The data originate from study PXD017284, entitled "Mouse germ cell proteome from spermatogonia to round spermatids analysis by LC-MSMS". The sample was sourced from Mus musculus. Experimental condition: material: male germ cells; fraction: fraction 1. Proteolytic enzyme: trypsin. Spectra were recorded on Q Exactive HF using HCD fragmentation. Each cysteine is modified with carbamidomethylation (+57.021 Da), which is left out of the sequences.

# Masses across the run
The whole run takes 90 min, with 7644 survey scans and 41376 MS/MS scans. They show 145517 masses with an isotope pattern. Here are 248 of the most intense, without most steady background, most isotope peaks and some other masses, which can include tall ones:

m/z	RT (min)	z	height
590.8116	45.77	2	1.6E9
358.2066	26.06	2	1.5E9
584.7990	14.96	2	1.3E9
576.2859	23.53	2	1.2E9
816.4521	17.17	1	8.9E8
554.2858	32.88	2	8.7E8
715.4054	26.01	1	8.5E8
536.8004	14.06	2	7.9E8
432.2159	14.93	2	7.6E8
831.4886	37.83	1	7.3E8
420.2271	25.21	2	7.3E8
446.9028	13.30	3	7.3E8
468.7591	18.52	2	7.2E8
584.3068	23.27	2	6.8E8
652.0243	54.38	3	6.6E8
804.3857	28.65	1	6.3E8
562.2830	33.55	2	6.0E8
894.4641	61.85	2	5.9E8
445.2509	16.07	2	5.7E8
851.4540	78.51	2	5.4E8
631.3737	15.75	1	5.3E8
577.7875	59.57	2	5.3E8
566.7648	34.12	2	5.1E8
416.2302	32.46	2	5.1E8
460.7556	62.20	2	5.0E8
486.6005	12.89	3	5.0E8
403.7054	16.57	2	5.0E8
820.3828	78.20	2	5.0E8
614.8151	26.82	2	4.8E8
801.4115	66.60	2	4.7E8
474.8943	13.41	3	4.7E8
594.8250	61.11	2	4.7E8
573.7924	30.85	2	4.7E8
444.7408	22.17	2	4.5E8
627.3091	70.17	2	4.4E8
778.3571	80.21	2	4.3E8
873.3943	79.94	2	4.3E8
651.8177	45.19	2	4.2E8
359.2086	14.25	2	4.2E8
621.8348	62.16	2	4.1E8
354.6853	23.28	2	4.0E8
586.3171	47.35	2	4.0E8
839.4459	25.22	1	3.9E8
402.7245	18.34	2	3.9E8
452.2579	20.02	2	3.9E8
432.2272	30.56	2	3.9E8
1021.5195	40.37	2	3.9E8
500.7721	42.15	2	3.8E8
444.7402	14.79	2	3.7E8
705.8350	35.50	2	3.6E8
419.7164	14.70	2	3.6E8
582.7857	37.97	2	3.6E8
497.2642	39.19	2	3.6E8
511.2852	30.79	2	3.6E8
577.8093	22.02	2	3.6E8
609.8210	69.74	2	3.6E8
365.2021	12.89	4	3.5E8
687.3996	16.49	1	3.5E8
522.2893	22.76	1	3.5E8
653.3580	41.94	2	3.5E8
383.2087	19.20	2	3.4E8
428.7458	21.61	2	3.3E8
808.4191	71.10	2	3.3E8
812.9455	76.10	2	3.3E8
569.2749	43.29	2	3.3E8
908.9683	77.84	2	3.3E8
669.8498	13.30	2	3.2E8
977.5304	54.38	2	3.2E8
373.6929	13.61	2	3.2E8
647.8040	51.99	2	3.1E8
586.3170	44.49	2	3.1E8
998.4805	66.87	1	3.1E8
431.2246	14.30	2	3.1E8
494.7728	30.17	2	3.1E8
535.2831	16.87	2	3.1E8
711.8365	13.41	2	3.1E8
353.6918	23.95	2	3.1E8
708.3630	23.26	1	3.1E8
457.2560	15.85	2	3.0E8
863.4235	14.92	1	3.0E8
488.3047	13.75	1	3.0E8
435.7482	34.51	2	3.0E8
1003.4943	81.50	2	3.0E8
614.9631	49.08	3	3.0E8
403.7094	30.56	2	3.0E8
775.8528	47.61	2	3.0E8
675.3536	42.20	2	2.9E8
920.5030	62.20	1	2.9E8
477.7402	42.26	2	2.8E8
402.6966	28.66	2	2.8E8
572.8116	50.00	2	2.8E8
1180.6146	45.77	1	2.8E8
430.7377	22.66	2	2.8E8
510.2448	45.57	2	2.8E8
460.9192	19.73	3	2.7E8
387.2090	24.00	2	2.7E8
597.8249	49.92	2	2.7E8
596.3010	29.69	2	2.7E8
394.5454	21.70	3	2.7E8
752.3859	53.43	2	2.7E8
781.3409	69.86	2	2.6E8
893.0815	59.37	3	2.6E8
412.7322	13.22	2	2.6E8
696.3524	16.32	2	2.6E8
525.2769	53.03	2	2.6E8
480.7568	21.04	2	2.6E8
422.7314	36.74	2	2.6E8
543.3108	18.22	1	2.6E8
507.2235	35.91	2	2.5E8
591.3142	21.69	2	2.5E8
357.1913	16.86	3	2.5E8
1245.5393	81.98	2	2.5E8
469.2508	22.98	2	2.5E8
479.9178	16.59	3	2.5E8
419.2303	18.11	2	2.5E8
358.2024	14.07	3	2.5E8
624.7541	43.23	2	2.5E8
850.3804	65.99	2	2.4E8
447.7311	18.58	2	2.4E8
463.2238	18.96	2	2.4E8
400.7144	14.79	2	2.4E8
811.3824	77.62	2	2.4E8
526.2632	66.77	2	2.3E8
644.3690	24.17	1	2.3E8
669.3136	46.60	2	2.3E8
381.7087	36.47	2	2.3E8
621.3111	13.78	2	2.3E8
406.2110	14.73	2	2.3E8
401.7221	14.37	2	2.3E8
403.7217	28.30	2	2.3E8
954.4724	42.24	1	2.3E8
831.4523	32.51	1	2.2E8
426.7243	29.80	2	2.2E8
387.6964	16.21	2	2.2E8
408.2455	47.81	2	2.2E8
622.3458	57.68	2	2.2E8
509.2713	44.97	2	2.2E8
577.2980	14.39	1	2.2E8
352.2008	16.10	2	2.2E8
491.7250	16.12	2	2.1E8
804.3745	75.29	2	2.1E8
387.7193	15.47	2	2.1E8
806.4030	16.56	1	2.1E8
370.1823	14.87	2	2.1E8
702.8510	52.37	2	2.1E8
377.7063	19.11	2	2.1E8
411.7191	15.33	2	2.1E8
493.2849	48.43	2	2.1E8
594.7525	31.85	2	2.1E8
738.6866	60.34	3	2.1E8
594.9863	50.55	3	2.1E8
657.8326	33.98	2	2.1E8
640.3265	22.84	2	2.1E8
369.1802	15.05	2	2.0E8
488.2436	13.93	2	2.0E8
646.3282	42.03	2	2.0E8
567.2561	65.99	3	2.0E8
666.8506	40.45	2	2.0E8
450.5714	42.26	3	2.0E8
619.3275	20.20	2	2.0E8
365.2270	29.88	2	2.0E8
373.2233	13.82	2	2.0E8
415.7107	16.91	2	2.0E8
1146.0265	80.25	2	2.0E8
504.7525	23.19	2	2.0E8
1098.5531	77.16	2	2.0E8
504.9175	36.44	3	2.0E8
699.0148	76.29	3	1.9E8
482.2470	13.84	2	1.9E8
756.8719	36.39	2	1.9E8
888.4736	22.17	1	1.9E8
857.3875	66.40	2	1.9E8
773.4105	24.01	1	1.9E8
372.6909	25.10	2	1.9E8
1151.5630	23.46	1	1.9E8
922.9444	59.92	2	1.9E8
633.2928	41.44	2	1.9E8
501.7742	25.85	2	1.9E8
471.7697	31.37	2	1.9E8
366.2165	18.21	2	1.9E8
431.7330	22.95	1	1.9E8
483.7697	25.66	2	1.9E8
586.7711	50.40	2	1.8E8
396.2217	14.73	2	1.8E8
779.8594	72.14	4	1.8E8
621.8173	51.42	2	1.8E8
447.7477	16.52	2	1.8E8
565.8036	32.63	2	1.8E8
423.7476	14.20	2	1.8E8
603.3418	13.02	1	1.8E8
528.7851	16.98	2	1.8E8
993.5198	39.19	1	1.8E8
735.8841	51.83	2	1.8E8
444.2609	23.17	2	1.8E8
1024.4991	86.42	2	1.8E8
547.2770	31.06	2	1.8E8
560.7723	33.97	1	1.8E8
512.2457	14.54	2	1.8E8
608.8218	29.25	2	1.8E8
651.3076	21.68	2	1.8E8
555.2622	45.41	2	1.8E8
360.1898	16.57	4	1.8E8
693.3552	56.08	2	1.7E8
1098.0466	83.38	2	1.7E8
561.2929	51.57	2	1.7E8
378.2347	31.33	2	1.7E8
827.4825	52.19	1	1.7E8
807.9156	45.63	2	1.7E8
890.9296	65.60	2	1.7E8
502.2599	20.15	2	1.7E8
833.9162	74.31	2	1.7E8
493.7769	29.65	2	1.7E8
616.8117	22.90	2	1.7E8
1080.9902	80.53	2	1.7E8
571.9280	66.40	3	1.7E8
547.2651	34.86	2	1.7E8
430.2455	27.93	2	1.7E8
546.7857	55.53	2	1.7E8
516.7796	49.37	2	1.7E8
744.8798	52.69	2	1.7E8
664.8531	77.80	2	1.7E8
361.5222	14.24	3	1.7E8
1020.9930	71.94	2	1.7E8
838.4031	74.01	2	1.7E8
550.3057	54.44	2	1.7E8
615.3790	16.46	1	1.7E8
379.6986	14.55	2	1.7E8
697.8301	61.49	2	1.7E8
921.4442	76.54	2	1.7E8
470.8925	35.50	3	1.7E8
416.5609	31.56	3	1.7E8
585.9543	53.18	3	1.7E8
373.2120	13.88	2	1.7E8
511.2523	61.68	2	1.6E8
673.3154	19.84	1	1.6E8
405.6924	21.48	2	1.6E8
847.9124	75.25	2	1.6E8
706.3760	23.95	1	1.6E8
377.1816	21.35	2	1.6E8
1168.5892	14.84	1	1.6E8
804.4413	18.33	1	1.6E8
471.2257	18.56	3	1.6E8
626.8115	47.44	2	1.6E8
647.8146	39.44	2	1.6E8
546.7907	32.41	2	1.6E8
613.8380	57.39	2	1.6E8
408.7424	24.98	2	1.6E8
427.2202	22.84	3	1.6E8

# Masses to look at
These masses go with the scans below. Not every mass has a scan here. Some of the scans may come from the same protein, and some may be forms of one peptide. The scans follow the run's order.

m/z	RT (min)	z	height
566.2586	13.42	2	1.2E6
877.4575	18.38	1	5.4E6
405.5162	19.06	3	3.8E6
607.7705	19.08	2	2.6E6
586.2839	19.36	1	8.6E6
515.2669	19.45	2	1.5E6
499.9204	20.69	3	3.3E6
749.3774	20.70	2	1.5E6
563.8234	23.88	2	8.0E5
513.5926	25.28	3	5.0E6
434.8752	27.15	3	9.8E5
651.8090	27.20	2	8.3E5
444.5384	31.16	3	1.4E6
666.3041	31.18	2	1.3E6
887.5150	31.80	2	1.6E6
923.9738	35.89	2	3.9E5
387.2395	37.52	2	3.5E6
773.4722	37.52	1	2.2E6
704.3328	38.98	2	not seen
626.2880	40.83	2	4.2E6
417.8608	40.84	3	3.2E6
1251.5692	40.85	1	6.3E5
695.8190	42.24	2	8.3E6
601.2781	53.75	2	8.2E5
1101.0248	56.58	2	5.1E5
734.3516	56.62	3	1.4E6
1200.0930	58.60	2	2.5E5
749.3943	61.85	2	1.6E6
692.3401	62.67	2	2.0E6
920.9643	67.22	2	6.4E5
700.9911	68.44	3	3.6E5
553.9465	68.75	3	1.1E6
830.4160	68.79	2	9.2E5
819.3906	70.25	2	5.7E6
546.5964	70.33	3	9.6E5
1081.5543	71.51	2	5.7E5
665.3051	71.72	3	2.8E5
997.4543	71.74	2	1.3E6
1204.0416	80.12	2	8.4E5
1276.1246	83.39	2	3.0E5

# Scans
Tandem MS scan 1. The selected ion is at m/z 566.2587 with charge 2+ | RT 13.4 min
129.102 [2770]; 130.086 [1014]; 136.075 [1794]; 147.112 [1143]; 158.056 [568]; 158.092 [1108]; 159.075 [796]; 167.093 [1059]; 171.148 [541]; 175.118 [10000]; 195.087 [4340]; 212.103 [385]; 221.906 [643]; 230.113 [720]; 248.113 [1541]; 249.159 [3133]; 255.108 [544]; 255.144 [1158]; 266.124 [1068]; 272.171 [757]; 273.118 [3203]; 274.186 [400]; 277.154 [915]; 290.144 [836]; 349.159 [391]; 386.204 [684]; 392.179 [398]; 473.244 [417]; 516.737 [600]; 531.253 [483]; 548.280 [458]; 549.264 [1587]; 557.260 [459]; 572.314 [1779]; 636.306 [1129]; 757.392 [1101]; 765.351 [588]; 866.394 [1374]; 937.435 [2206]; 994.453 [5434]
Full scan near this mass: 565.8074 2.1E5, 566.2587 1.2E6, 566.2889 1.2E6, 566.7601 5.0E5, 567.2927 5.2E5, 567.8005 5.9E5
First choice: HGATEYSNPR (high)
Protein: Protein Mdm4 (Mdm4, O35618)
Peak labels: Imm-Y = 136.075, y1-NH3 = 158.092, a2 = 167.093, y1 = 175.118, b2 = 195.087, int. NP = 212.103, int. GAT = 230.113, b3-H2O = 248.113, y2-NH3 = 255.144, b3 = 266.124, y2 = 272.171, b4-H2O = 349.159, y4 = 473.244, parent-H2O^2 = 557.260, y5 = 636.306, y6 = 765.351, y7 = 866.394, y8 = 937.435, y9 = 994.453

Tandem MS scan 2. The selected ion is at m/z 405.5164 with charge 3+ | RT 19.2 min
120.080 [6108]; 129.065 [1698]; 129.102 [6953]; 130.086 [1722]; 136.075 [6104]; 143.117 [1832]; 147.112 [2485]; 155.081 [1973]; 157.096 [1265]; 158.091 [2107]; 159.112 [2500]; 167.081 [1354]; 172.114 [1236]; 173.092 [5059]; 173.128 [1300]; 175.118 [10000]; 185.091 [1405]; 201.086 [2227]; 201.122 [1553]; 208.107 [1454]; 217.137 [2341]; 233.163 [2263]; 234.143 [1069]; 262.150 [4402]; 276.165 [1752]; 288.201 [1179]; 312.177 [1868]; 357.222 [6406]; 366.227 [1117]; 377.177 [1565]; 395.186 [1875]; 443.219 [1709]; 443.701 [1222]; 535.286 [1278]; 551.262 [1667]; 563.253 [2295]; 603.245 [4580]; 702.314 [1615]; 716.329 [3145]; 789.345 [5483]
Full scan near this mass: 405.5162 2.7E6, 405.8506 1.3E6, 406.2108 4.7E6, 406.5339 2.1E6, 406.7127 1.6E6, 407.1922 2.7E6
First choice: AEQPSVCMHR (high)
Protein: Predicted gene 4779 (Gm4779, A0A1B0GR91)
Peak labels: y1-NH3 = 158.091, a2 = 173.092, y1 = 175.118, b2 = 201.086, y2 = 312.177, y3 = 443.219, y7^2 = 443.701, y9-H2O^2 = 563.253, y4 = 603.245, y5 = 702.314, y6 = 789.345

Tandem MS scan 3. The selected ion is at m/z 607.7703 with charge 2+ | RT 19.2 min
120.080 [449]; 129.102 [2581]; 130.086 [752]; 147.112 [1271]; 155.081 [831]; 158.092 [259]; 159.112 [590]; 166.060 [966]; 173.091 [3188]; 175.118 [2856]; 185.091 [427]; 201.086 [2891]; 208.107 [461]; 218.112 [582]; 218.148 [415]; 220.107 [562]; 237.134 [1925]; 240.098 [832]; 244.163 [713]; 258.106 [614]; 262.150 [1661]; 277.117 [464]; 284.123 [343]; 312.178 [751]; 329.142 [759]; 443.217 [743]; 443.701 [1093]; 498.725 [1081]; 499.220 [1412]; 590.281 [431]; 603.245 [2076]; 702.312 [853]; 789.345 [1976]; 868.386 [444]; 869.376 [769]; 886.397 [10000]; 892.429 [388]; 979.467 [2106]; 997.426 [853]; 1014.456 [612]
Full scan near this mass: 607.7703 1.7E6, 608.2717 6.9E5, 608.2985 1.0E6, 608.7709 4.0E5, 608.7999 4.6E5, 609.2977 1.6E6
Same neutral mass as scan 2, at another charge and at about the same time. The peaks in common include scan 2's b2, y1, y2, y3, y4, y5, y6 and y7^2.
First choice: AEQPSVCMHR (high)
Protein: Predicted gene 4779 (Gm4779, A0A1B0GR91)
Peak labels: y1-NH3 = 158.092, a2 = 173.091, y1 = 175.118, int. PS = 185.091, b2 = 201.086, int. EQ-H2O = 240.098, int. EQ = 258.106, y2 = 312.178, b3 = 329.142, y3 = 443.217, y7^2 = 443.701, y8-H2O^2 = 498.725, y8-NH3^2 = 499.220, y4 = 603.245, y5 = 702.312, y6 = 789.345, y7-H2O = 868.386, y7-NH3 = 869.376, y7 = 886.397, y8-NH3 = 997.426, y8 = 1014.456

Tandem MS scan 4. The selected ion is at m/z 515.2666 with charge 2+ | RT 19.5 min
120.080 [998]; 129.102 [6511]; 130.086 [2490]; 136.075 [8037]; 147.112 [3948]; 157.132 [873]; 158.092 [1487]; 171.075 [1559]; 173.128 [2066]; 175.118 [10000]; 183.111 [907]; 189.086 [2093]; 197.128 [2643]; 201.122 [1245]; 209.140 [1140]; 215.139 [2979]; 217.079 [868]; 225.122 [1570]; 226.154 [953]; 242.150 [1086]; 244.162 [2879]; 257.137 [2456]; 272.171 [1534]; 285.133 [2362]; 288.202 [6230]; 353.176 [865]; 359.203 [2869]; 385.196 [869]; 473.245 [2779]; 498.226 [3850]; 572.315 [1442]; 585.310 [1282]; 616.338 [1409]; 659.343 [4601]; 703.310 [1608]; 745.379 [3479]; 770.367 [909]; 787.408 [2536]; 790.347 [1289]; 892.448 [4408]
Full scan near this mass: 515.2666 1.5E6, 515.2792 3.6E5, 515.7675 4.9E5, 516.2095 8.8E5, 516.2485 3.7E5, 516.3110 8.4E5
First choice: ELQSVNPSR (high)
Protein: Asparagine synthetase domain-containing protein 1 (Asnsd1, Q8BFS9)
Peak labels: y1-NH3 = 158.092, y1 = 175.118, a2 = 215.139, b2-H2O = 225.122, b3-H2O = 353.176, y3 = 359.203, y7-H2O^2 = 385.196, y4 = 473.245, y5 = 572.315, y6 = 659.343, y7-NH3 = 770.367, y7 = 787.408

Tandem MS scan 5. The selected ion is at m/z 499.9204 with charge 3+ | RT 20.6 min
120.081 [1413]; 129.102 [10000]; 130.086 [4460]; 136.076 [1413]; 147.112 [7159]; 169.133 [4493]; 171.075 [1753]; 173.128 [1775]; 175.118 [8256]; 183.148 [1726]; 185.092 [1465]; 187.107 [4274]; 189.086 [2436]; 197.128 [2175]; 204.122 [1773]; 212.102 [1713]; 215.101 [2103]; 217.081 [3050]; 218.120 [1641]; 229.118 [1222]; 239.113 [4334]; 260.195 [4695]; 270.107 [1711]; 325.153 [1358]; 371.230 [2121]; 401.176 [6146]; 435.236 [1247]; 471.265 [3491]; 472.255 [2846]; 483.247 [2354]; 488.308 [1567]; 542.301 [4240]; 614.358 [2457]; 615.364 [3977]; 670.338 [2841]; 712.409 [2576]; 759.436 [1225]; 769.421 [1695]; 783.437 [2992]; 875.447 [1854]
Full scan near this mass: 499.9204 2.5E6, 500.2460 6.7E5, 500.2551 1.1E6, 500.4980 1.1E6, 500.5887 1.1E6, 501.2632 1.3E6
First choice: PVTHSTGSDQVELK (fairly high)
Protein: CST complex subunit STN1 (Stn1, Q8K2X3)
Peak labels: y1-H2O = 129.102, y1-NH3 = 130.086, y1 = 147.112, a2 = 169.133, b2 = 197.128, b4^2 = 218.120, y2 = 260.195, y3-H2O = 371.230, b4 = 435.236, y4 = 488.308, y8 = 875.447

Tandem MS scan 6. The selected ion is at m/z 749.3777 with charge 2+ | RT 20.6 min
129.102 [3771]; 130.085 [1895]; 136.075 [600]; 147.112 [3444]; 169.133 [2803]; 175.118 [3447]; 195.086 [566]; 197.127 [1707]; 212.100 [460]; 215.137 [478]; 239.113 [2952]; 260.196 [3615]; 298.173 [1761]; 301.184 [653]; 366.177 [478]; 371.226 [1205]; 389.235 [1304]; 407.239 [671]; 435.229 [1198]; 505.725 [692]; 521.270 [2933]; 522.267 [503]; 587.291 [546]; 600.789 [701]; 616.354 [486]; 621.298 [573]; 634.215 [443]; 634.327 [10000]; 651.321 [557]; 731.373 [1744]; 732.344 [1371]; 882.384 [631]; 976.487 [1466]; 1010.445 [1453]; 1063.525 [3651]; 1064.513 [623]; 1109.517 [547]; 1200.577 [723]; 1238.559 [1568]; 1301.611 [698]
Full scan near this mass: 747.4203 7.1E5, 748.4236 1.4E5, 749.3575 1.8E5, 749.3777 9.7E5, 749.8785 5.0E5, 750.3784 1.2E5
Same neutral mass as scan 5, in a different charge state and at about the same time. The peaks in common include scan 5's b2, b4, y1 and y2.
First choice: PVTHSTGSDQVELK (high)
Protein: CST complex subunit STN1 (Stn1, Q8K2X3)
Peak labels: y1-H2O = 129.102, y1-NH3 = 130.085, y1 = 147.112, a2 = 169.133, b2 = 197.127, int. TH = 239.113, y2 = 260.196, b3 = 298.173, y3-H2O = 371.226, y3 = 389.235, a4 = 407.239, b4 = 435.229, b10^2 = 505.725, b5 = 522.267, y11^2 = 600.789, y5 = 616.354, y12^2 = 651.321, b9 = 882.384, y9 = 976.487, b10 = 1010.445, y10 = 1063.525, b11 = 1109.517, y11 = 1200.577, b12 = 1238.559, y12 = 1301.611

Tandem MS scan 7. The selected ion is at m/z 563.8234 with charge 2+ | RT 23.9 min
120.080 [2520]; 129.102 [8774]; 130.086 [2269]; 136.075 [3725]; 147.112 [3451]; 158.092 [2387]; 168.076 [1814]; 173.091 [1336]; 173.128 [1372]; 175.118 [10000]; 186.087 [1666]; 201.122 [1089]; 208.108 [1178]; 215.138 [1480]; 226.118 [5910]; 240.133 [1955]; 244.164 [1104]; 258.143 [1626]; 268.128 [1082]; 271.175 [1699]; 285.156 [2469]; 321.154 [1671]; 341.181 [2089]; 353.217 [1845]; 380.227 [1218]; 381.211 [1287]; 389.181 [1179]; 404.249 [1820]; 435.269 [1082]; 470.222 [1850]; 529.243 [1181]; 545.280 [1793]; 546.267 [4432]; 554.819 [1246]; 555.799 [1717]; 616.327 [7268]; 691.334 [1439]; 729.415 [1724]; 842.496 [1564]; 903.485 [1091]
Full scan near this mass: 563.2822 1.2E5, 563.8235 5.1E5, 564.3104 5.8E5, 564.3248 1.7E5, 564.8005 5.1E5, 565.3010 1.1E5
First choice: QGVLLPDKEK (high)
Protein: Peroxisomal ATPase PEX1 (Pex1, Q5BL07)
Peak labels: y1-H2O = 129.102, y1-NH3 = 130.086, y1 = 147.112, a2 = 158.092, b2-H2O = 168.076, b2 = 186.087, y2-H2O = 258.143, b3-NH3 = 268.128, b3 = 285.156, int. PDK = 341.181, b4-H2O = 380.227, b4-NH3 = 381.211, y3 = 404.249, int. PDKE = 470.222, parent-H2O^2 = 554.819, y5 = 616.327, y6 = 729.415, y7 = 842.496

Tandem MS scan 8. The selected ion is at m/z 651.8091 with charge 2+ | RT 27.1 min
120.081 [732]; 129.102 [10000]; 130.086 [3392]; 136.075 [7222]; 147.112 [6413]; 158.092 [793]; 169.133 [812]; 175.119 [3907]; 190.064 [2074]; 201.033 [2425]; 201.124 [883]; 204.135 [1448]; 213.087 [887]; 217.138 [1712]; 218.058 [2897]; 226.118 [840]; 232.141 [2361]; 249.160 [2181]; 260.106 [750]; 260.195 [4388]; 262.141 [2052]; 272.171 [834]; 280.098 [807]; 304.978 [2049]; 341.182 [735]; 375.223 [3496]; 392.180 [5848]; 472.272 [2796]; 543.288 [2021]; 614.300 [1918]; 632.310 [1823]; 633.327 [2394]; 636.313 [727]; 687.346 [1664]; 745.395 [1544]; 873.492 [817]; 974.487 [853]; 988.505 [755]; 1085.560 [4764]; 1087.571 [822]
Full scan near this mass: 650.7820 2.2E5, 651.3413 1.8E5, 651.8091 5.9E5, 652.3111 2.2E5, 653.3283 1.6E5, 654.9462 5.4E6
First choice: GCPDKLCPLDK (high)
Protein: Lysophosphatidic acid phosphatase type 6 (Acp6, Q8BP40)
Peak labels: y1-H2O = 129.102, y1-NH3 = 130.086, y1 = 147.112, a2 = 190.064, b2 = 218.058, y2 = 262.141, int. PDK = 341.182, y3 = 375.223, y4 = 472.272, y9^2 = 543.288, y5-H2O = 614.300, y5 = 632.310, y6 = 745.395, y7 = 873.492, y8 = 988.505, y9 = 1085.560

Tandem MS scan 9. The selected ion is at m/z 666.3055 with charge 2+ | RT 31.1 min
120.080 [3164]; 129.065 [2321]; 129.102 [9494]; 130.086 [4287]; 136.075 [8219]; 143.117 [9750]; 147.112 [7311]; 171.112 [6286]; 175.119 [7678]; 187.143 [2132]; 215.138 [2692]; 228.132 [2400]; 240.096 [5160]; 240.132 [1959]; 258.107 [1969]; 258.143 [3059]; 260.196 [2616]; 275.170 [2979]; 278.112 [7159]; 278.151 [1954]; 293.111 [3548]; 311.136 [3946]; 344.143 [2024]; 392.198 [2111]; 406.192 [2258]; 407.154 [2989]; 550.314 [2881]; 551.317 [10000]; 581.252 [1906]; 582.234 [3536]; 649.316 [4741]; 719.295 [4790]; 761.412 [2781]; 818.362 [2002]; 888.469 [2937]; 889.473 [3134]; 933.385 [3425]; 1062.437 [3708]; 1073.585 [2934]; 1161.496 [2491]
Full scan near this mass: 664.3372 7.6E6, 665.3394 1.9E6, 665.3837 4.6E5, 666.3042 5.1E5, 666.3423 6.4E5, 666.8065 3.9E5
First choice: GIVEDVHCGSMK (high)
Protein: SWI/SNF-related matrix-associated actin-dependent regulator of chromatin subfamily A member 2 (Smarca2, Q6DIC0)
Peak labels: y1-H2O = 129.102, y1-NH3 = 130.086, a2 = 143.117, y1 = 147.112, b2 = 171.112, y2 = 278.151, int. VED = 344.143, y10^2 = 581.252, y5 = 582.234, y6 = 719.295, y7 = 818.362, y8 = 933.385, y9 = 1062.437, y10 = 1161.496

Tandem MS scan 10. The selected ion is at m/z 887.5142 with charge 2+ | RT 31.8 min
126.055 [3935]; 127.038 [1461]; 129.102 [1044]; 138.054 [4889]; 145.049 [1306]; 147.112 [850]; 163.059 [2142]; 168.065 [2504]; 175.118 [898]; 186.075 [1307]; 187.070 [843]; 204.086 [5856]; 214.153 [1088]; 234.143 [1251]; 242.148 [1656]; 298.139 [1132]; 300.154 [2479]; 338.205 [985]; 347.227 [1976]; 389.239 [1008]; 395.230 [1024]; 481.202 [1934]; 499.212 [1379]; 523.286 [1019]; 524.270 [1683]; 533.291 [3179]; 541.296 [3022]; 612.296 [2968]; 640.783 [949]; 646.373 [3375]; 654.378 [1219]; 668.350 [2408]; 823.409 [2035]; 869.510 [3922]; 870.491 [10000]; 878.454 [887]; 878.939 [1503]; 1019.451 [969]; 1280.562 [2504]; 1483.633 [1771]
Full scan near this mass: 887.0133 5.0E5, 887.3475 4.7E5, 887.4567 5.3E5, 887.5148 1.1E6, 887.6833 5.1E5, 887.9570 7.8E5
First choice: unassigned

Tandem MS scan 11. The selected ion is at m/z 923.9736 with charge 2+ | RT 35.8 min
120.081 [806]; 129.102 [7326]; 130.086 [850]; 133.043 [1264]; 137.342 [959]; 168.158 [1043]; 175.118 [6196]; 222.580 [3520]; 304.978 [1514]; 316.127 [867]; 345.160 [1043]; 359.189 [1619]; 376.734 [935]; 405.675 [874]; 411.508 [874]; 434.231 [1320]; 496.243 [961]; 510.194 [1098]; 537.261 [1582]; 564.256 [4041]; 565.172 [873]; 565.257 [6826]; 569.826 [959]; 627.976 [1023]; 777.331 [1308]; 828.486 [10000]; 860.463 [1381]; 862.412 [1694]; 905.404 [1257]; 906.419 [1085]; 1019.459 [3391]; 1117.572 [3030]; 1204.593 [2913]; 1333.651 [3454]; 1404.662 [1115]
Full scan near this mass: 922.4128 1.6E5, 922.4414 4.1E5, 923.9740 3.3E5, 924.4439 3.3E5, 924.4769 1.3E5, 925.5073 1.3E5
First choice: KLSNAESSSDPAILSTAR (fairly high)
Protein: CST complex subunit STN1 (Stn1, Q8K2X3)
Peak labels: y1 = 175.118, y4 = 434.231, y8 = 828.486, b10 = 1019.459, y11 = 1117.572, y12 = 1204.593, y13 = 1333.651, y14 = 1404.662

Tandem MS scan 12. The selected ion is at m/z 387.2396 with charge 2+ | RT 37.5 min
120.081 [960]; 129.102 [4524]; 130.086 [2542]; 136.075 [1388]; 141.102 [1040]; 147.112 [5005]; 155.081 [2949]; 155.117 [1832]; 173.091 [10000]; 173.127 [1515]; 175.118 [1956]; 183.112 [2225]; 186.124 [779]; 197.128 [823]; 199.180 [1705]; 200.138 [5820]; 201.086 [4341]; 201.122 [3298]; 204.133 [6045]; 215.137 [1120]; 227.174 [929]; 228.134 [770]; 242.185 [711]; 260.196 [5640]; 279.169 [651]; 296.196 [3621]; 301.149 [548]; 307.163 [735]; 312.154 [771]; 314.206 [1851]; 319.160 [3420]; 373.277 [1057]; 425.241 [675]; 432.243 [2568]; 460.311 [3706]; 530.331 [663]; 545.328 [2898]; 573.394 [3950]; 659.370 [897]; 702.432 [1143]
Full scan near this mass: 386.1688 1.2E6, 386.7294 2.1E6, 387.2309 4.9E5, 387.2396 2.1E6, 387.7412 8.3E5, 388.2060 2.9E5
First choice: AEISIIK (high)
Protein: Peroxisomal ATPase PEX1 (Pex1, Q5BL07) (or a close relative)
Peak labels: y1-H2O = 129.102, y1-NH3 = 130.086, y1 = 147.112, a2 = 173.091, b2 = 201.086, y2-H2O = 242.185, y2 = 260.196, int. ISI-H2O = 296.196, int. ISI = 314.206, y3 = 373.277, y4 = 460.311, y5 = 573.394, y6 = 702.432

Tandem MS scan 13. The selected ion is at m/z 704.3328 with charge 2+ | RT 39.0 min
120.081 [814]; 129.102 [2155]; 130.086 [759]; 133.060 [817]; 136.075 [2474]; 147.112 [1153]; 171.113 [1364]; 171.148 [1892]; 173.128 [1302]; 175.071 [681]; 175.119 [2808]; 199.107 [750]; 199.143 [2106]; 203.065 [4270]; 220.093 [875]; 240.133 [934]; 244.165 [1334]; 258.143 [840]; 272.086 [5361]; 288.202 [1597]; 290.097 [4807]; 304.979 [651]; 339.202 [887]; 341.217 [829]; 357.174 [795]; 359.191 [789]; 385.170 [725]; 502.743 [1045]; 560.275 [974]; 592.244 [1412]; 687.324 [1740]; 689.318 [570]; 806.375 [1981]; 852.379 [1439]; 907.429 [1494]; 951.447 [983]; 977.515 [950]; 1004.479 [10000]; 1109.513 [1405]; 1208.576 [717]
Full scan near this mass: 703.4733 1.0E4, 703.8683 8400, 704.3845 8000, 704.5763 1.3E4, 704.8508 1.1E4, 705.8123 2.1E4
First choice: SDSLPTTICQER isolated at M+1 (high)
Protein: tRNA-dihydrouridine(20a/20b) synthase [NAD(P)+]-like (Dus4l, Q32M08)
Peak labels: int. PT-CO = 171.113, a2 = 175.071, y1 = 175.119, int. PT = 199.107, b2 = 203.065, b3-H2O = 272.086, b3 = 290.097, b4-H2O = 385.170, y8^2 = 502.743, y4 = 592.244, y5-H2O = 687.324, y6 = 806.375, y7 = 907.429, y8 = 1004.479

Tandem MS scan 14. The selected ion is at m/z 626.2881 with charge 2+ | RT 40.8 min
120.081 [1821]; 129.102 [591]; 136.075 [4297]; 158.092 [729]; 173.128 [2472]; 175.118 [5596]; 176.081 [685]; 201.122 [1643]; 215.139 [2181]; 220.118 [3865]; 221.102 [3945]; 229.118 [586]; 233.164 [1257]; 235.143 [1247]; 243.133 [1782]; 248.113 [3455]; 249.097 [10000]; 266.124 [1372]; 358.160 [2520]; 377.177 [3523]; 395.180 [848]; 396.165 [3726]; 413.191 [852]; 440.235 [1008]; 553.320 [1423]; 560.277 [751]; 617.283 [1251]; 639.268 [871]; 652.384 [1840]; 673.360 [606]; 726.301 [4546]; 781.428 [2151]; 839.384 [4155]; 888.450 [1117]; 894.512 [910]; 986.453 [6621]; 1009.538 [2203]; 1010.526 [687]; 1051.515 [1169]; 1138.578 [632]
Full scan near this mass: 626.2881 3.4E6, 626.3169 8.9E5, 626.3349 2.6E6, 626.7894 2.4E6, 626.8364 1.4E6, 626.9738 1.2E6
First choice: QHFISFDSDR (high)
Protein: Sorcin (Sri, Q6P069)
Peak labels: Imm-F = 120.081, y1-NH3 = 158.092, int. IS-CO = 173.128, y1 = 175.118, int. IS = 201.122, b2-H2O = 248.113, b2-NH3 = 249.097, b2 = 266.124, y3 = 377.177, b3-H2O = 395.180, b3-NH3 = 396.165, b3 = 413.191, parent-H2O^2 = 617.283, y5 = 639.268, y6 = 726.301, y7 = 839.384, y8 = 986.453
Another precursor seems to contribute: LEDLEVIQHR, charge 2, m/z 626.33; its peaks: b2 = 243.133, b3 = 358.160, y3 = 440.235, y4 = 553.320, y5 = 652.384, y6 = 781.428, y7 = 894.512, y8 = 1009.538, y9 = 1138.578

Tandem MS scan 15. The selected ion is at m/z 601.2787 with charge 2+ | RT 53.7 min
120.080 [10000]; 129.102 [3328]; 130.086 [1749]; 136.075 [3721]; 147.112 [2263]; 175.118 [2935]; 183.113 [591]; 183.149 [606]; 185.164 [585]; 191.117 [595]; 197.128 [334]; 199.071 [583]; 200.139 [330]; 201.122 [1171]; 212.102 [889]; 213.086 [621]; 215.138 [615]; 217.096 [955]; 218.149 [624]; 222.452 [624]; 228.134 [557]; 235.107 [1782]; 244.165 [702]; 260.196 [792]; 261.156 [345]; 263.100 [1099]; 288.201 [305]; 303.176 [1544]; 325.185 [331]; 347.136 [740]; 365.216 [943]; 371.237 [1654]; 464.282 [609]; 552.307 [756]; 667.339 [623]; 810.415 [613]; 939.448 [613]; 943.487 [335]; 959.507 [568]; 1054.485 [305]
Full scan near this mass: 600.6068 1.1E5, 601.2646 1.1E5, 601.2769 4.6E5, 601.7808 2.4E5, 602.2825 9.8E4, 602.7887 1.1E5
First choice: FDESMQVFAK (high)
Protein: Vam6/Vps39-like protein (Vps39, Q8R5L3)
Peak labels: Imm-F = 120.080, y1-H2O = 129.102, y1-NH3 = 130.086, y1 = 147.112, y2-H2O = 200.139, y2-NH3 = 201.122, y2 = 218.149, int. QV = 228.134, a2 = 235.107, b2 = 263.100, int. SMQ = 347.136, y3 = 365.216, y4 = 464.282, y7 = 810.415, y8 = 939.448, y9 = 1054.485

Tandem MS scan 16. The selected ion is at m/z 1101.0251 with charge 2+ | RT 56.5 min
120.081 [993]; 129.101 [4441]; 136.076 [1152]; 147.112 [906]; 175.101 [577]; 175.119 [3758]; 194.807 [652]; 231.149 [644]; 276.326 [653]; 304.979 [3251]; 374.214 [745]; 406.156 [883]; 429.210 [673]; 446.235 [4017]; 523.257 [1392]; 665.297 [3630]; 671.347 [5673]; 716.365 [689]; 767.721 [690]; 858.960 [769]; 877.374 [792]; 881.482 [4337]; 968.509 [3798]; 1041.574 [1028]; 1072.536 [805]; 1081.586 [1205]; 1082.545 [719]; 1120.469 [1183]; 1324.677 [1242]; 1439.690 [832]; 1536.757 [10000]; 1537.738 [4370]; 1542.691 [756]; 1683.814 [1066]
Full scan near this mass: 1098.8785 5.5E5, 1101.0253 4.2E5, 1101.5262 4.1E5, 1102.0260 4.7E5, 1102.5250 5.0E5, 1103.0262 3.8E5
First choice: KMEEFPDQDISPLPQPSSR (high)
Protein: NFATC2-interacting protein (Nfatc2ip, O09130)
Peak labels: Imm-F = 120.081, y1 = 175.119, y4-NH3 = 429.210, y4 = 446.235, b5 = 665.297, y6 = 671.347, b7 = 877.374, y8 = 881.482, y9 = 968.509, y10 = 1081.586, b9 = 1120.469, y12 = 1324.677, y13 = 1439.690, y14 = 1536.757, y15 = 1683.814

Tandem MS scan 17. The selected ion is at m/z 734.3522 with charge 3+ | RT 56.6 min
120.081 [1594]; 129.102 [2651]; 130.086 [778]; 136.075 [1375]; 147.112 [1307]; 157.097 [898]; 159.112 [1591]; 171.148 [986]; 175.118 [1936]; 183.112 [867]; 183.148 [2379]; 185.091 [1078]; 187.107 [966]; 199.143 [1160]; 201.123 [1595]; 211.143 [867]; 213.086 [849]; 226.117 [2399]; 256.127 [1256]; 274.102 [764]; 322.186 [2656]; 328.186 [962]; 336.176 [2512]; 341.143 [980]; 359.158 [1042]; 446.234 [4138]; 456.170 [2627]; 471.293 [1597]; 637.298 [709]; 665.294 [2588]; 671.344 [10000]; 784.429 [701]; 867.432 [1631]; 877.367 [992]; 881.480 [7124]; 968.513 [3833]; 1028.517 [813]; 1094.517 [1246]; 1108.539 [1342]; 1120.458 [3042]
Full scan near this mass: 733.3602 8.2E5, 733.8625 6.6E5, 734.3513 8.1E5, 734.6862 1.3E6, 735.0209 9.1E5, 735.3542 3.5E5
The same neutral mass as scan 16, at another charge and at about the same time. Recurring here: that scan's b5, b7, b9, y1, y4, y6, y8 and y9.
First choice: KMEEFPDQDISPLPQPSSR (high)
Protein: NFATC2-interacting protein (Nfatc2ip, O09130)
Peak labels: Imm-F = 120.081, int. SP-CO = 157.097, y1 = 175.118, int. IS-H2O = 183.112, int. PL-CO = 183.148, int. SP = 185.091, int. IS = 201.123, int. PL = 211.143, int. PD = 213.086, int. PQ = 226.117, y6^2 = 336.176, int. PDQ = 341.143, y4 = 446.234, int. PDQD = 456.170, a5 = 637.298, b5 = 665.294, y6 = 671.344, y7 = 784.429, b7 = 877.367, y8 = 881.480, y9 = 968.513, b9 = 1120.458

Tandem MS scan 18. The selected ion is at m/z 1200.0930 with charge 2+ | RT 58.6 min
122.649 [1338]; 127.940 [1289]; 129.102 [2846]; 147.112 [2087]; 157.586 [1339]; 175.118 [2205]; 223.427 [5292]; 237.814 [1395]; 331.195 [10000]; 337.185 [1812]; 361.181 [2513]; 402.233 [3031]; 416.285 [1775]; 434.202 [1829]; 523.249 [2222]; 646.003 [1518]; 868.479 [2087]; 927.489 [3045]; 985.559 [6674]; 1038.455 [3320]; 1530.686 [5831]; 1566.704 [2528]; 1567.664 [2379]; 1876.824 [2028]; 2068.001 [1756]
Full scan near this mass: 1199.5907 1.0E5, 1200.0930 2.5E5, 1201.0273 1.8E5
First choice: RVGETEAALPDDFEPQGALAPSK isolated at M+1 (low)
Protein: DNA-directed RNA polymerase I subunit RPA34 (Polr1g, Q76KJ5), if the peptide is right
Peak labels: y1-H2O = 129.102, y1 = 147.112, y3 = 331.195, y4 = 402.233, y9 = 868.479, b9 = 927.489, b14 = 1530.686, b20 = 2068.001

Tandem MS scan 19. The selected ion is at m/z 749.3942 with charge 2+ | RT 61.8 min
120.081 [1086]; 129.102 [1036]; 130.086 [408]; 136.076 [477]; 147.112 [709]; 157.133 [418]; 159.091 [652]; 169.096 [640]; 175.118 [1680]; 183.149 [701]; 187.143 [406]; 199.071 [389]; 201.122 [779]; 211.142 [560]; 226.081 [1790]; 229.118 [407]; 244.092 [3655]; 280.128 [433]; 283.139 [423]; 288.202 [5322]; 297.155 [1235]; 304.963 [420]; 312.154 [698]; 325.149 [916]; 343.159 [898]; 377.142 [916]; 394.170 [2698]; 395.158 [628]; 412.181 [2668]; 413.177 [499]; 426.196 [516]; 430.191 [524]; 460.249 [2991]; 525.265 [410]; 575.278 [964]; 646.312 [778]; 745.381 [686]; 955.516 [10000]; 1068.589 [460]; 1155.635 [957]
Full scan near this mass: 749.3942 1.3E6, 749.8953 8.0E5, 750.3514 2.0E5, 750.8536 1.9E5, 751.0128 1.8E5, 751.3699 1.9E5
First choice: ENVSIPIVAN[Deamidated]GDIR (high)
Protein: tRNA-dihydrouridine(20a/20b) synthase [NAD(P)+]-like (Dus4l, Q32M08)
Peak labels: y1 = 175.118, int. IP-CO = 183.149, int. SI = 201.122, int. IP = 211.142, b2-H2O = 226.081, int. DI = 229.118, b2 = 244.092, y2 = 288.202, b3-H2O = 325.149, b3 = 343.159, b4-H2O = 412.181, b4 = 430.191, y4 = 460.249, b5-H2O = 525.265, y5 = 575.278, y6 = 646.312, y7 = 745.381, y9 = 955.516, y11 = 1155.635

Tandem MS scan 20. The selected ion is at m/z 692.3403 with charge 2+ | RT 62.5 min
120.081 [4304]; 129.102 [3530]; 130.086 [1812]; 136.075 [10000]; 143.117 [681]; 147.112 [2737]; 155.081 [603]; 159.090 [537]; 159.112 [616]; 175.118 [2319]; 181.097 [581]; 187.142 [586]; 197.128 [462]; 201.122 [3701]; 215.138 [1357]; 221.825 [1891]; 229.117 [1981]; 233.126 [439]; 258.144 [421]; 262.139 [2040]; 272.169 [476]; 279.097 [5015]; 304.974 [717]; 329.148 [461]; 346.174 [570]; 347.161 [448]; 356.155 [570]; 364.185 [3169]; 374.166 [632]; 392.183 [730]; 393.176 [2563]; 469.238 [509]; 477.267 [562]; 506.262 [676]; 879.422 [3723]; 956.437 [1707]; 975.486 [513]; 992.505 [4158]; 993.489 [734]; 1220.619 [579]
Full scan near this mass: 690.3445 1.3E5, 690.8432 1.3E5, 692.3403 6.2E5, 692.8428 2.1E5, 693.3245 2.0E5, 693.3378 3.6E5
First choice: YN[Deamidated]ILGTNTIMDK (high)
Protein: Heterogeneous nuclear ribonucleoprotein U (Hnrnpu, Q8VEK3)
Peak labels: y1-H2O = 129.102, y1-NH3 = 130.086, Imm-Y = 136.075, y1 = 147.112, int. TI-CO = 187.142, int. TI-H2O = 197.128, int. N[Deamidated]I-CO = 201.122, int. TI = 215.138, int. N[Deamidated]I = 229.117, y2 = 262.139, b2 = 279.097, a3 = 364.185, b3-H2O = 374.166, b3 = 392.183, y3 = 393.176, y4 = 506.262, y8 = 879.422, y9-NH3 = 975.486, y9 = 992.505, y11 = 1220.619

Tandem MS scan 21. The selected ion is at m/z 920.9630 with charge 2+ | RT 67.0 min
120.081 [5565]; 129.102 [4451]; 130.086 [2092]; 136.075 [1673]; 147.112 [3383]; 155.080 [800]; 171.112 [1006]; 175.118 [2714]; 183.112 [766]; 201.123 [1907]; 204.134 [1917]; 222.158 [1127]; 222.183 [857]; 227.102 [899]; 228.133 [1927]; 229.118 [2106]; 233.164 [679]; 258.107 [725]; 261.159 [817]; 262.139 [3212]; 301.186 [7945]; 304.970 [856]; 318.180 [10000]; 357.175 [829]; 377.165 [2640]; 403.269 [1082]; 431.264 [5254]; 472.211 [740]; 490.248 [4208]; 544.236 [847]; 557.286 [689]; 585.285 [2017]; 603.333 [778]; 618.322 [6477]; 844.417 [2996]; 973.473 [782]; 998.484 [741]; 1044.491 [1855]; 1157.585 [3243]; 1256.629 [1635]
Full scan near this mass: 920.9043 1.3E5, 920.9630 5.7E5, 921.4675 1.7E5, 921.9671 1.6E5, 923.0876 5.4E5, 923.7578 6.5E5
First choice: GAVEDLVLAEPEPGYPGK (high)
Protein: 5-taurinomethyluridine-[tRNA] synthase subunit MTO1, mitochondrial (Mto1, Q923Z3)
Peak labels: y1-H2O = 129.102, y1-NH3 = 130.086, Imm-Y = 136.075, y1 = 147.112, int. PG = 155.080, int. AV = 171.112, int. VE-CO = 201.123, y2 = 204.134, int. EP = 227.102, b3 = 228.133, int. VE = 229.118, y3 = 301.186, b4 = 357.175, int. PEPGY = 544.236, b6 = 585.285, y6 = 618.322, y8 = 844.417, y9 = 973.473, y10 = 1044.491, y11 = 1157.585, y12 = 1256.629

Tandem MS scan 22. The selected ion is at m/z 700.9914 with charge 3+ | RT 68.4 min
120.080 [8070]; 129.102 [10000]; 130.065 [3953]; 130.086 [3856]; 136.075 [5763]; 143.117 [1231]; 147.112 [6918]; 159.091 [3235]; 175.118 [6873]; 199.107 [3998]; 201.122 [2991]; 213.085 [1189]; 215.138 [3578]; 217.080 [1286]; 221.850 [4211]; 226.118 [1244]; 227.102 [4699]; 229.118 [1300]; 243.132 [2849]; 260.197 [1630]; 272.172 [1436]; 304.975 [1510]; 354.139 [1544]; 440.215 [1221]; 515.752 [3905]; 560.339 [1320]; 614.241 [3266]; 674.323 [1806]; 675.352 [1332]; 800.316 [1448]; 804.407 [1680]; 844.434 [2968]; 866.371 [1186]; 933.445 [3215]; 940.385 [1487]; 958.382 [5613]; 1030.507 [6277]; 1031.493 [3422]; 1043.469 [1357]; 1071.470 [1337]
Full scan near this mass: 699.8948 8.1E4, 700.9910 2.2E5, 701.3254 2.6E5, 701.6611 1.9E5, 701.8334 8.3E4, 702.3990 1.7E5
First choice: [Acetyl]-MMATHWTGLPEEDGDKLK (high)
Protein: Rho GTPase-activating protein 21 (Arhgap21, Q6DFV3)
Peak labels: y1-H2O = 129.102, y1-NH3 = 130.086, y1 = 147.112, Imm-W = 159.091, y2 = 260.197, y9^2 = 515.752, y5 = 560.339, b5 = 614.241, y6 = 675.352, b6 = 800.316, y7 = 804.407, y8 = 933.445, b8-H2O = 940.385, b8 = 958.382, y9 = 1030.507, a9 = 1043.469, b9 = 1071.470

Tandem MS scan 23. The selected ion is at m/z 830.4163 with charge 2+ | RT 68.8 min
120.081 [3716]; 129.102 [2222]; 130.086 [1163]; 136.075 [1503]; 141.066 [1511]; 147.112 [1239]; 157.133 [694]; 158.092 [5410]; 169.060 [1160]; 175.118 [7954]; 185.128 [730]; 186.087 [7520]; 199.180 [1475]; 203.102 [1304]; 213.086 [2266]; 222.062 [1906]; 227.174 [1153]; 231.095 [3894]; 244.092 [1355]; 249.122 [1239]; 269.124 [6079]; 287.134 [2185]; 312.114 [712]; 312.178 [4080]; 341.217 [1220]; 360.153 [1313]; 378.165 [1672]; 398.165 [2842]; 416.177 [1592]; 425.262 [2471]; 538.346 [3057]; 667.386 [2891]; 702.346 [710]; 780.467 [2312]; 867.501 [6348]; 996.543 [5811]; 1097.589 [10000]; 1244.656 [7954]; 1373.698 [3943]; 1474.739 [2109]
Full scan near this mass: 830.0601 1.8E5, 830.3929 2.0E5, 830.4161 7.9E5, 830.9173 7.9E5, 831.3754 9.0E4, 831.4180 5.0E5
First choice: NATEFTESLELLHR (high)
Protein: Peroxisomal ATPase PEX1 (Pex1, Q5BL07)
Peak labels: Imm-F = 120.081, a2 = 158.092, b2-NH3 = 169.060, y1 = 175.118, b2 = 186.087, int. LL-CO = 199.180, int. TE-CO = 203.102, int. TE-H2O = 213.086, int. LL = 227.174, int. TE = 231.095, int. FT = 249.122, b3-H2O = 269.124, b3 = 287.134, y2 = 312.178, int. TEF-H2O = 360.153, int. TEF = 378.165, b4-H2O = 398.165, b4 = 416.177, y3 = 425.262, y4 = 538.346, y5 = 667.386, y6 = 780.467, y7 = 867.501, y8 = 996.543, y9 = 1097.589, y10 = 1244.656, y11 = 1373.698, y12 = 1474.739

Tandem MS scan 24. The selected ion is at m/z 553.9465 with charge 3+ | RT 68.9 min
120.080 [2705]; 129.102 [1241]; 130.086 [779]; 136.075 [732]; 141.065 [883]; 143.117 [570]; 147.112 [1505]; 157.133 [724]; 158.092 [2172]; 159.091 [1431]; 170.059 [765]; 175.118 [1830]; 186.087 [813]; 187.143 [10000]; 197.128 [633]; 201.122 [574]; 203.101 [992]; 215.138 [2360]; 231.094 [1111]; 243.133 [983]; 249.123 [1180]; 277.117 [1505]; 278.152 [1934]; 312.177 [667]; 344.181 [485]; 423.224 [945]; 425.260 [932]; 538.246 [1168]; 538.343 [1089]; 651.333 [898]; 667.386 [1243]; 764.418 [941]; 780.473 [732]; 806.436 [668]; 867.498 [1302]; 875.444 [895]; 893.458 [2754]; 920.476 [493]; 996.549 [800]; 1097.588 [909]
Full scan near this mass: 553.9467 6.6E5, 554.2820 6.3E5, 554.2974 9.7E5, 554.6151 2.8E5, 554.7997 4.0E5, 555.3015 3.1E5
Same neutral mass as scan 23, at another charge and at about the same time. Shared peaks include that scan's y2, y3, y4, y5, y6, y7, y8 and y9.
First choice: NATEFTESLELLHR (high)
Protein: Peroxisomal ATPase PEX1 (Pex1, Q5BL07)
Peak labels: Imm-F = 120.080, a2 = 158.092, y1 = 175.118, b2 = 186.087, y2 = 312.177, y3 = 425.260, y4 = 538.343, y5 = 667.386, y6 = 780.473, y7 = 867.498, y8 = 996.549, y9 = 1097.588

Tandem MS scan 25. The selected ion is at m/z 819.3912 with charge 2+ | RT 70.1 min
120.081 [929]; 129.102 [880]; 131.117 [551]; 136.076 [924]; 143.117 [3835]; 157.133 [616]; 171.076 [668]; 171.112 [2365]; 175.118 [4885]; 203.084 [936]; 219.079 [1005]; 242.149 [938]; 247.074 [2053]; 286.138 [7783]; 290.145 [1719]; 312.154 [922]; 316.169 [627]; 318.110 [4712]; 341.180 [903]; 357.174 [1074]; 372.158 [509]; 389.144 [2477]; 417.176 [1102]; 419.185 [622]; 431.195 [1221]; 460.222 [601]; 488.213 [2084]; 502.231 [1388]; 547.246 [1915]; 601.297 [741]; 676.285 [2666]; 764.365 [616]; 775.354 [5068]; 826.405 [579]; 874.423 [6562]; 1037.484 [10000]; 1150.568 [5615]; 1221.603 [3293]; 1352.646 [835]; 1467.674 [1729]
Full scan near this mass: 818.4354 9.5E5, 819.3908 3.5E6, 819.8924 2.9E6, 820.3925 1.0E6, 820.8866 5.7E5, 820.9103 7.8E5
First choice: AVDMALYVVEQEDR (high)
Protein: Lysophosphatidic acid phosphatase type 6 (Acp6, Q8BP40)
Peak labels: Imm-Y = 136.076, a2 = 143.117, b2 = 171.112, y1 = 175.118, int. MA = 203.084, int. DM-CO = 219.079, int. DM = 247.074, b3 = 286.138, y2 = 290.145, int. MAL = 316.169, int. DMA = 318.110, int. VEQ = 357.174, b4 = 417.176, y3 = 419.185, int. DMAL = 431.195, a5 = 460.222, b5 = 488.213, y4 = 547.246, b6 = 601.297, y5 = 676.285, b7 = 764.365, y6 = 775.354, y7 = 874.423, y8 = 1037.484, y9 = 1150.568, y10 = 1221.603, y11 = 1352.646, y12 = 1467.674

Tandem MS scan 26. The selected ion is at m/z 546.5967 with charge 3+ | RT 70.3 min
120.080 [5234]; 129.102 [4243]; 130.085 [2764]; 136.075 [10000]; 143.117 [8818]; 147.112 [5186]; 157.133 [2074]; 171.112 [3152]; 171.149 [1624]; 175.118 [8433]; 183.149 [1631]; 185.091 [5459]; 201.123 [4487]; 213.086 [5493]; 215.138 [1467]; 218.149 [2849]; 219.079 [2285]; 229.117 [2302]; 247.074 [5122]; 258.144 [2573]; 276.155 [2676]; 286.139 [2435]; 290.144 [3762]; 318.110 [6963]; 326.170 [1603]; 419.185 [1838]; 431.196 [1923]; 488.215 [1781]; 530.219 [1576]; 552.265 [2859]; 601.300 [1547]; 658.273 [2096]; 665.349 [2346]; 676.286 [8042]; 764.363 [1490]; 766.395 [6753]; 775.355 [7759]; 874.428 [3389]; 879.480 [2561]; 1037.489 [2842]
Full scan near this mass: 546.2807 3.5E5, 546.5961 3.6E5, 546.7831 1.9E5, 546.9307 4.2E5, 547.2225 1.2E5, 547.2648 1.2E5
The same neutral mass as scan 25, at another charge and at about the same time. The peaks in common include scan 25's b7, y1, y2, y3, y5, y6, y7 and y8.
First choice: AVDMALYVVEQEDR (high)
Protein: Lysophosphatidic acid phosphatase type 6 (Acp6, Q8BP40)
Peak labels: Imm-Y = 136.075, a2 = 143.117, b2 = 171.112, y1 = 175.118, int. VE-CO = 201.123, int. DM-CO = 219.079, int. VE = 229.117, int. DM = 247.074, a3 = 258.144, b3 = 286.139, y2 = 290.144, int. DMA = 318.110, y3 = 419.185, int. DMAL = 431.196, b5 = 488.215, y4-NH3 = 530.219, b6 = 601.300, y5-H2O = 658.273, y5 = 676.286, b7 = 764.363, y6 = 775.355, y7 = 874.428, y8 = 1037.489

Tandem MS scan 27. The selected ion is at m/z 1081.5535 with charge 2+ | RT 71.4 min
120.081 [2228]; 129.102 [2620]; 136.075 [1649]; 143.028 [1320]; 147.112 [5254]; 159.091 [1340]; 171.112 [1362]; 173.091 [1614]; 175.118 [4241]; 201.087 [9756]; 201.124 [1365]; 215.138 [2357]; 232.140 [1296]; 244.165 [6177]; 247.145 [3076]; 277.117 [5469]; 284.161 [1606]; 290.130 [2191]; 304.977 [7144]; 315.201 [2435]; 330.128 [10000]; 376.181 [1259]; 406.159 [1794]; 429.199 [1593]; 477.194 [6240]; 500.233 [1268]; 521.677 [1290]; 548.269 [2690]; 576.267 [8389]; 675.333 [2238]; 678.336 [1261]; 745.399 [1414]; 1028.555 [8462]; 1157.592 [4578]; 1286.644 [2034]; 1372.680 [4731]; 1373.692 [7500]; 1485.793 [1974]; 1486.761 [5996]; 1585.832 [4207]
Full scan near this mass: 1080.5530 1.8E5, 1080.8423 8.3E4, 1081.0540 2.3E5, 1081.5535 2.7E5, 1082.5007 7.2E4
First choice: not identified

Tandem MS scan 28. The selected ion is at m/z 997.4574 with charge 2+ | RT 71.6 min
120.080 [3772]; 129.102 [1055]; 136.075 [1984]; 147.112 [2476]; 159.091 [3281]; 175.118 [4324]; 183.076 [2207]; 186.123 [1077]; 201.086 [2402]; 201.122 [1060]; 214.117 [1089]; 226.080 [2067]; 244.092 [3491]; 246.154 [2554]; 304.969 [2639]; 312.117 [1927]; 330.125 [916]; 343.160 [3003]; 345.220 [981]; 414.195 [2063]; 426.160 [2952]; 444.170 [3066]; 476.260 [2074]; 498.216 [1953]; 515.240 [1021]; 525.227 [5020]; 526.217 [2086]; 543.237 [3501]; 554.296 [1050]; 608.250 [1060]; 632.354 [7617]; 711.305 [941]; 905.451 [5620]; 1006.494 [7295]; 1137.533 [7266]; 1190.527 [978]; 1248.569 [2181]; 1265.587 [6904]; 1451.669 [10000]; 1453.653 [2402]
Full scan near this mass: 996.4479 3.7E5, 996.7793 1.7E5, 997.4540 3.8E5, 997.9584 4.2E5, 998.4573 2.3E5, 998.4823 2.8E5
First choice: EAENVWQMTGTDGVMVAR (high)
Protein: tRNA-dihydrouridine(20a/20b) synthase [NAD(P)+]-like (Dus4l, Q32M08)
Peak labels: Imm-W = 159.091, y1 = 175.118, b2-H2O = 183.076, int. NV-CO = 186.123, b2 = 201.086, int. NV = 214.117, int. EN-H2O = 226.080, int. EN = 244.092, y2 = 246.154, b3-H2O = 312.117, b3 = 330.125, int. ENV = 343.160, y3 = 345.220, int. AENV = 414.195, b4-H2O = 426.160, b4 = 444.170, y4 = 476.260, a5 = 515.240, b5-H2O = 525.227, b5-NH3 = 526.217, b5 = 543.237, y6 = 632.354, b6-H2O = 711.305, y9 = 905.451, y10 = 1006.494, y11 = 1137.533, y12-NH3 = 1248.569, y12 = 1265.587, y13 = 1451.669

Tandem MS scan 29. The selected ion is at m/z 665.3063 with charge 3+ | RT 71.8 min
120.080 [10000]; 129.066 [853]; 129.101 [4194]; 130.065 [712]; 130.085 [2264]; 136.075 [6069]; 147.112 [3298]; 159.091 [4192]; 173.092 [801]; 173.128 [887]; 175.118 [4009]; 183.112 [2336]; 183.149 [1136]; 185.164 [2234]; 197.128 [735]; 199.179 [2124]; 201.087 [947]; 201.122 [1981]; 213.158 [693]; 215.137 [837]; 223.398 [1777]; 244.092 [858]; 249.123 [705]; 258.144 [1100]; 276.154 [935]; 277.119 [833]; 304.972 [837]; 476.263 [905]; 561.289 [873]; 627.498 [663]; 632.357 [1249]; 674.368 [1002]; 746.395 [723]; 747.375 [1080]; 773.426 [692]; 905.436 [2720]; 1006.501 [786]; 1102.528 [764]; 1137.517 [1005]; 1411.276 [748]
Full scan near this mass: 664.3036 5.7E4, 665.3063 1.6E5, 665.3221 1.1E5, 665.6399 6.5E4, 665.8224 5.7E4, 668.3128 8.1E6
Same neutral mass as scan 28, in a different charge state and at about the same time. Recurring here: scan 28's b2, y1, y4, y6, y9, y10 and y11.
First choice: EAENVWQMTGTDGVMVAR (fairly high)
Protein: tRNA-dihydrouridine(20a/20b) synthase [NAD(P)+]-like (Dus4l, Q32M08)
Peak labels: Imm-W = 159.091, a2 = 173.092, y1 = 175.118, b2 = 201.087, y4 = 476.263, y6 = 632.357, y7 = 747.375, y9 = 905.436, y10 = 1006.501, y11 = 1137.517

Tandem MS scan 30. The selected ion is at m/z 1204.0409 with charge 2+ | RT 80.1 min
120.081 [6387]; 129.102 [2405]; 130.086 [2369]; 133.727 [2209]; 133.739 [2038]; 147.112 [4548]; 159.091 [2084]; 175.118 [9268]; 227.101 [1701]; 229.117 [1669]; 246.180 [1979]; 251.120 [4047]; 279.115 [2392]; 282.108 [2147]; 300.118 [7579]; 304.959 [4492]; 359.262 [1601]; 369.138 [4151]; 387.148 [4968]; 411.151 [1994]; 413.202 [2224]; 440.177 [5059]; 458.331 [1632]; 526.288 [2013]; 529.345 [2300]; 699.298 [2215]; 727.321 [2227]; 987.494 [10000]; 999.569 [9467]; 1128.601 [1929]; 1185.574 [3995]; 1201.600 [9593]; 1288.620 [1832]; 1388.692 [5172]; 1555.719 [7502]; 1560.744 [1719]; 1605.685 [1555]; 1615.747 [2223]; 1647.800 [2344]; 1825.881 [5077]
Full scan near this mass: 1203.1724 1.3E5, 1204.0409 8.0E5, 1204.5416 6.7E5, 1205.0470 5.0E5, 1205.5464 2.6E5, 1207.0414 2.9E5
First choice: [Acetyl]-MEPSDSASTAMEEPDSLEVLVK (fairly high)
Protein: Large proline-rich protein BAG6 (Bag6, Q9Z1R2)
Peak labels: y1-H2O = 129.102, y1-NH3 = 130.086, y1 = 147.112, y2 = 246.180, int. PSD-H2O = 282.108, int. PSD = 300.118, y3 = 359.262, int. PSDS = 387.148, int. PDSL = 413.202, y4 = 458.331, y9 = 999.569, y10 = 1128.601, y12 = 1388.692, y15 = 1647.800

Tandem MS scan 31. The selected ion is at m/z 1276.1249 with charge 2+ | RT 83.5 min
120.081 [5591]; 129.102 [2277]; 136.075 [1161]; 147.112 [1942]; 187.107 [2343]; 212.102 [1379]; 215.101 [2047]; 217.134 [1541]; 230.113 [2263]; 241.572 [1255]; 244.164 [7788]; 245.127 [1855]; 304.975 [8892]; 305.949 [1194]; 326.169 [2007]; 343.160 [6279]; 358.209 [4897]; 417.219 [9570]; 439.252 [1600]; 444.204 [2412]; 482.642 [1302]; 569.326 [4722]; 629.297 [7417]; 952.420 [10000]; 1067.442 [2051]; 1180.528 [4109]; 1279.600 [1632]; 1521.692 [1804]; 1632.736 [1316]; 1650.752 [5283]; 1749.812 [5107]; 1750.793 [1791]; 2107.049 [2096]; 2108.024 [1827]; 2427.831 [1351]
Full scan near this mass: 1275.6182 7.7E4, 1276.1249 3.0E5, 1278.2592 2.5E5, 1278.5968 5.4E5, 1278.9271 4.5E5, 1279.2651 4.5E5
First choice: DVQTPFLVELEVLDGHEPDGGQR isolated at M+1 (high)
Protein: Acyl-coenzyme A thioesterase 2, mitochondrial (Acot2, Q9QYR9)
Peak labels: Imm-F = 120.081, a2 = 187.107, int. QT-H2O = 212.102, b2 = 215.101, int. PF-CO = 217.134, int. QT = 230.113, int. PF = 245.127, b3 = 343.160, int. PFL = 358.209, y4 = 417.219, b4 = 444.204, y6 = 629.297, y9 = 952.420, y10 = 1067.442, y11 = 1180.528, y12 = 1279.600, y15-H2O = 1632.736, y15 = 1650.752, y16 = 1749.812, y19 = 2107.049

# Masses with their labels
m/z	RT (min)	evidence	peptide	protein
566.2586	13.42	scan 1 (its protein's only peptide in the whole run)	HGATEYSNPR	Mdm4 (rests on one peptide)
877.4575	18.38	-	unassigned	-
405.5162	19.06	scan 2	AEQPSVCMHR	Predicted gene 4779 (A0A1B0GR91)
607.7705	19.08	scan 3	AEQPSVCMHR	Predicted gene 4779 (A0A1B0GR91)
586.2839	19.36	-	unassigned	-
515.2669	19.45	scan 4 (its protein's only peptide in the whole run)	ELQSVNPSR	Asnsd1 (rests on one peptide)
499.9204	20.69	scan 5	PVTHSTGSDQVELK	Stn1
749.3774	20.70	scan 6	PVTHSTGSDQVELK	Stn1
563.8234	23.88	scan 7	QGVLLPDKEK	Pex1
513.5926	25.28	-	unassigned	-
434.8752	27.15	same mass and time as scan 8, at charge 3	GCPDKLCPLDK	Acp6
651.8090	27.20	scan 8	GCPDKLCPLDK	Acp6
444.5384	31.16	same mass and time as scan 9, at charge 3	GIVEDVHCGSMK	Smarca2
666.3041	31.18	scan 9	GIVEDVHCGSMK	Smarca2
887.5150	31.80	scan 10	unassigned	-
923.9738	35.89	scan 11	KLSNAESSSDPAILSTAR	Stn1
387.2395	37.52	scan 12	AEISIIK	Pex1 (or a close relative)
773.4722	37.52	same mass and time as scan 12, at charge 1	AEISIIK	Pex1 (or a close relative)
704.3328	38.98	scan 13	SDSLPTTICQER isolated at M+1	Dus4l
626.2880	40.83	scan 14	QHFISFDSDR	Sri
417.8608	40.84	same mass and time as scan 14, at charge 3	QHFISFDSDR	Sri
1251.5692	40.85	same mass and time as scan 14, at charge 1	QHFISFDSDR	Sri
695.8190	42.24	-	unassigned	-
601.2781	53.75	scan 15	FDESMQVFAK	Vps39
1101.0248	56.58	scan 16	KMEEFPDQDISPLPQPSSR	Nfatc2ip
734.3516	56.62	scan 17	KMEEFPDQDISPLPQPSSR	Nfatc2ip
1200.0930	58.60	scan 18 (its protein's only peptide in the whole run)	RVGETEAALPDDFEPQGALAPSK isolated at M+1 (uncertain)	Polr1g, if the peptide is right (rests on one peptide)
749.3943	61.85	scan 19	ENVSIPIVAN[Deamidated]GDIR	Dus4l
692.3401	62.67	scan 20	YN[Deamidated]ILGTNTIMDK	Hnrnpu
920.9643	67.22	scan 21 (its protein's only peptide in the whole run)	GAVEDLVLAEPEPGYPGK	Mto1 (rests on one peptide)
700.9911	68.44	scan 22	[Acetyl]-MMATHWTGLPEEDGDKLK	Arhgap21
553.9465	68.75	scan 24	NATEFTESLELLHR	Pex1
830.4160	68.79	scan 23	NATEFTESLELLHR	Pex1
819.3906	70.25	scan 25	AVDMALYVVEQEDR	Acp6
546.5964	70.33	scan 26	AVDMALYVVEQEDR	Acp6
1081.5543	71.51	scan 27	unassigned	-
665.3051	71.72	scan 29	EAENVWQMTGTDGVMVAR	Dus4l
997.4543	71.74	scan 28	EAENVWQMTGTDGVMVAR	Dus4l
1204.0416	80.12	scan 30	[Acetyl]-MEPSDSASTAMEEPDSLEVLVK	Bag6
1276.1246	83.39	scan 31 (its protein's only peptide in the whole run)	DVQTPFLVELEVLDGHEPDGGQR isolated at M+1	Acot2 (rests on one peptide)

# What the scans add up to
- Scans 5, 6 and 11: 2 peptides of CST complex subunit STN1 (Stn1, Q8K2X3). These scans cover residues 98-115 and 252-265 of its 378 residues.
- Scans 7, 12, 23 and 24: 3 peptides of Peroxisomal ATPase PEX1 (Pex1, Q5BL07). These scans cover residues 349-358, 395-408 and 1199-1205 of its 1284 residues. 1 of the peptides could also come from a close relative.
- Scans 8, 25 and 26: 2 peptides of Lysophosphatidic acid phosphatase type 6 (Acp6, Q8BP40). These scans cover residues 273-286 and 379-389 of its 418 residues.
- Scans 13, 19, 28 and 29: 3 peptides of tRNA-dihydrouridine(20a/20b) synthase [NAD(P)+]-like (Dus4l, Q32M08). These scans cover residues 3-14, 207-220 and 224-241 of its 324 residues.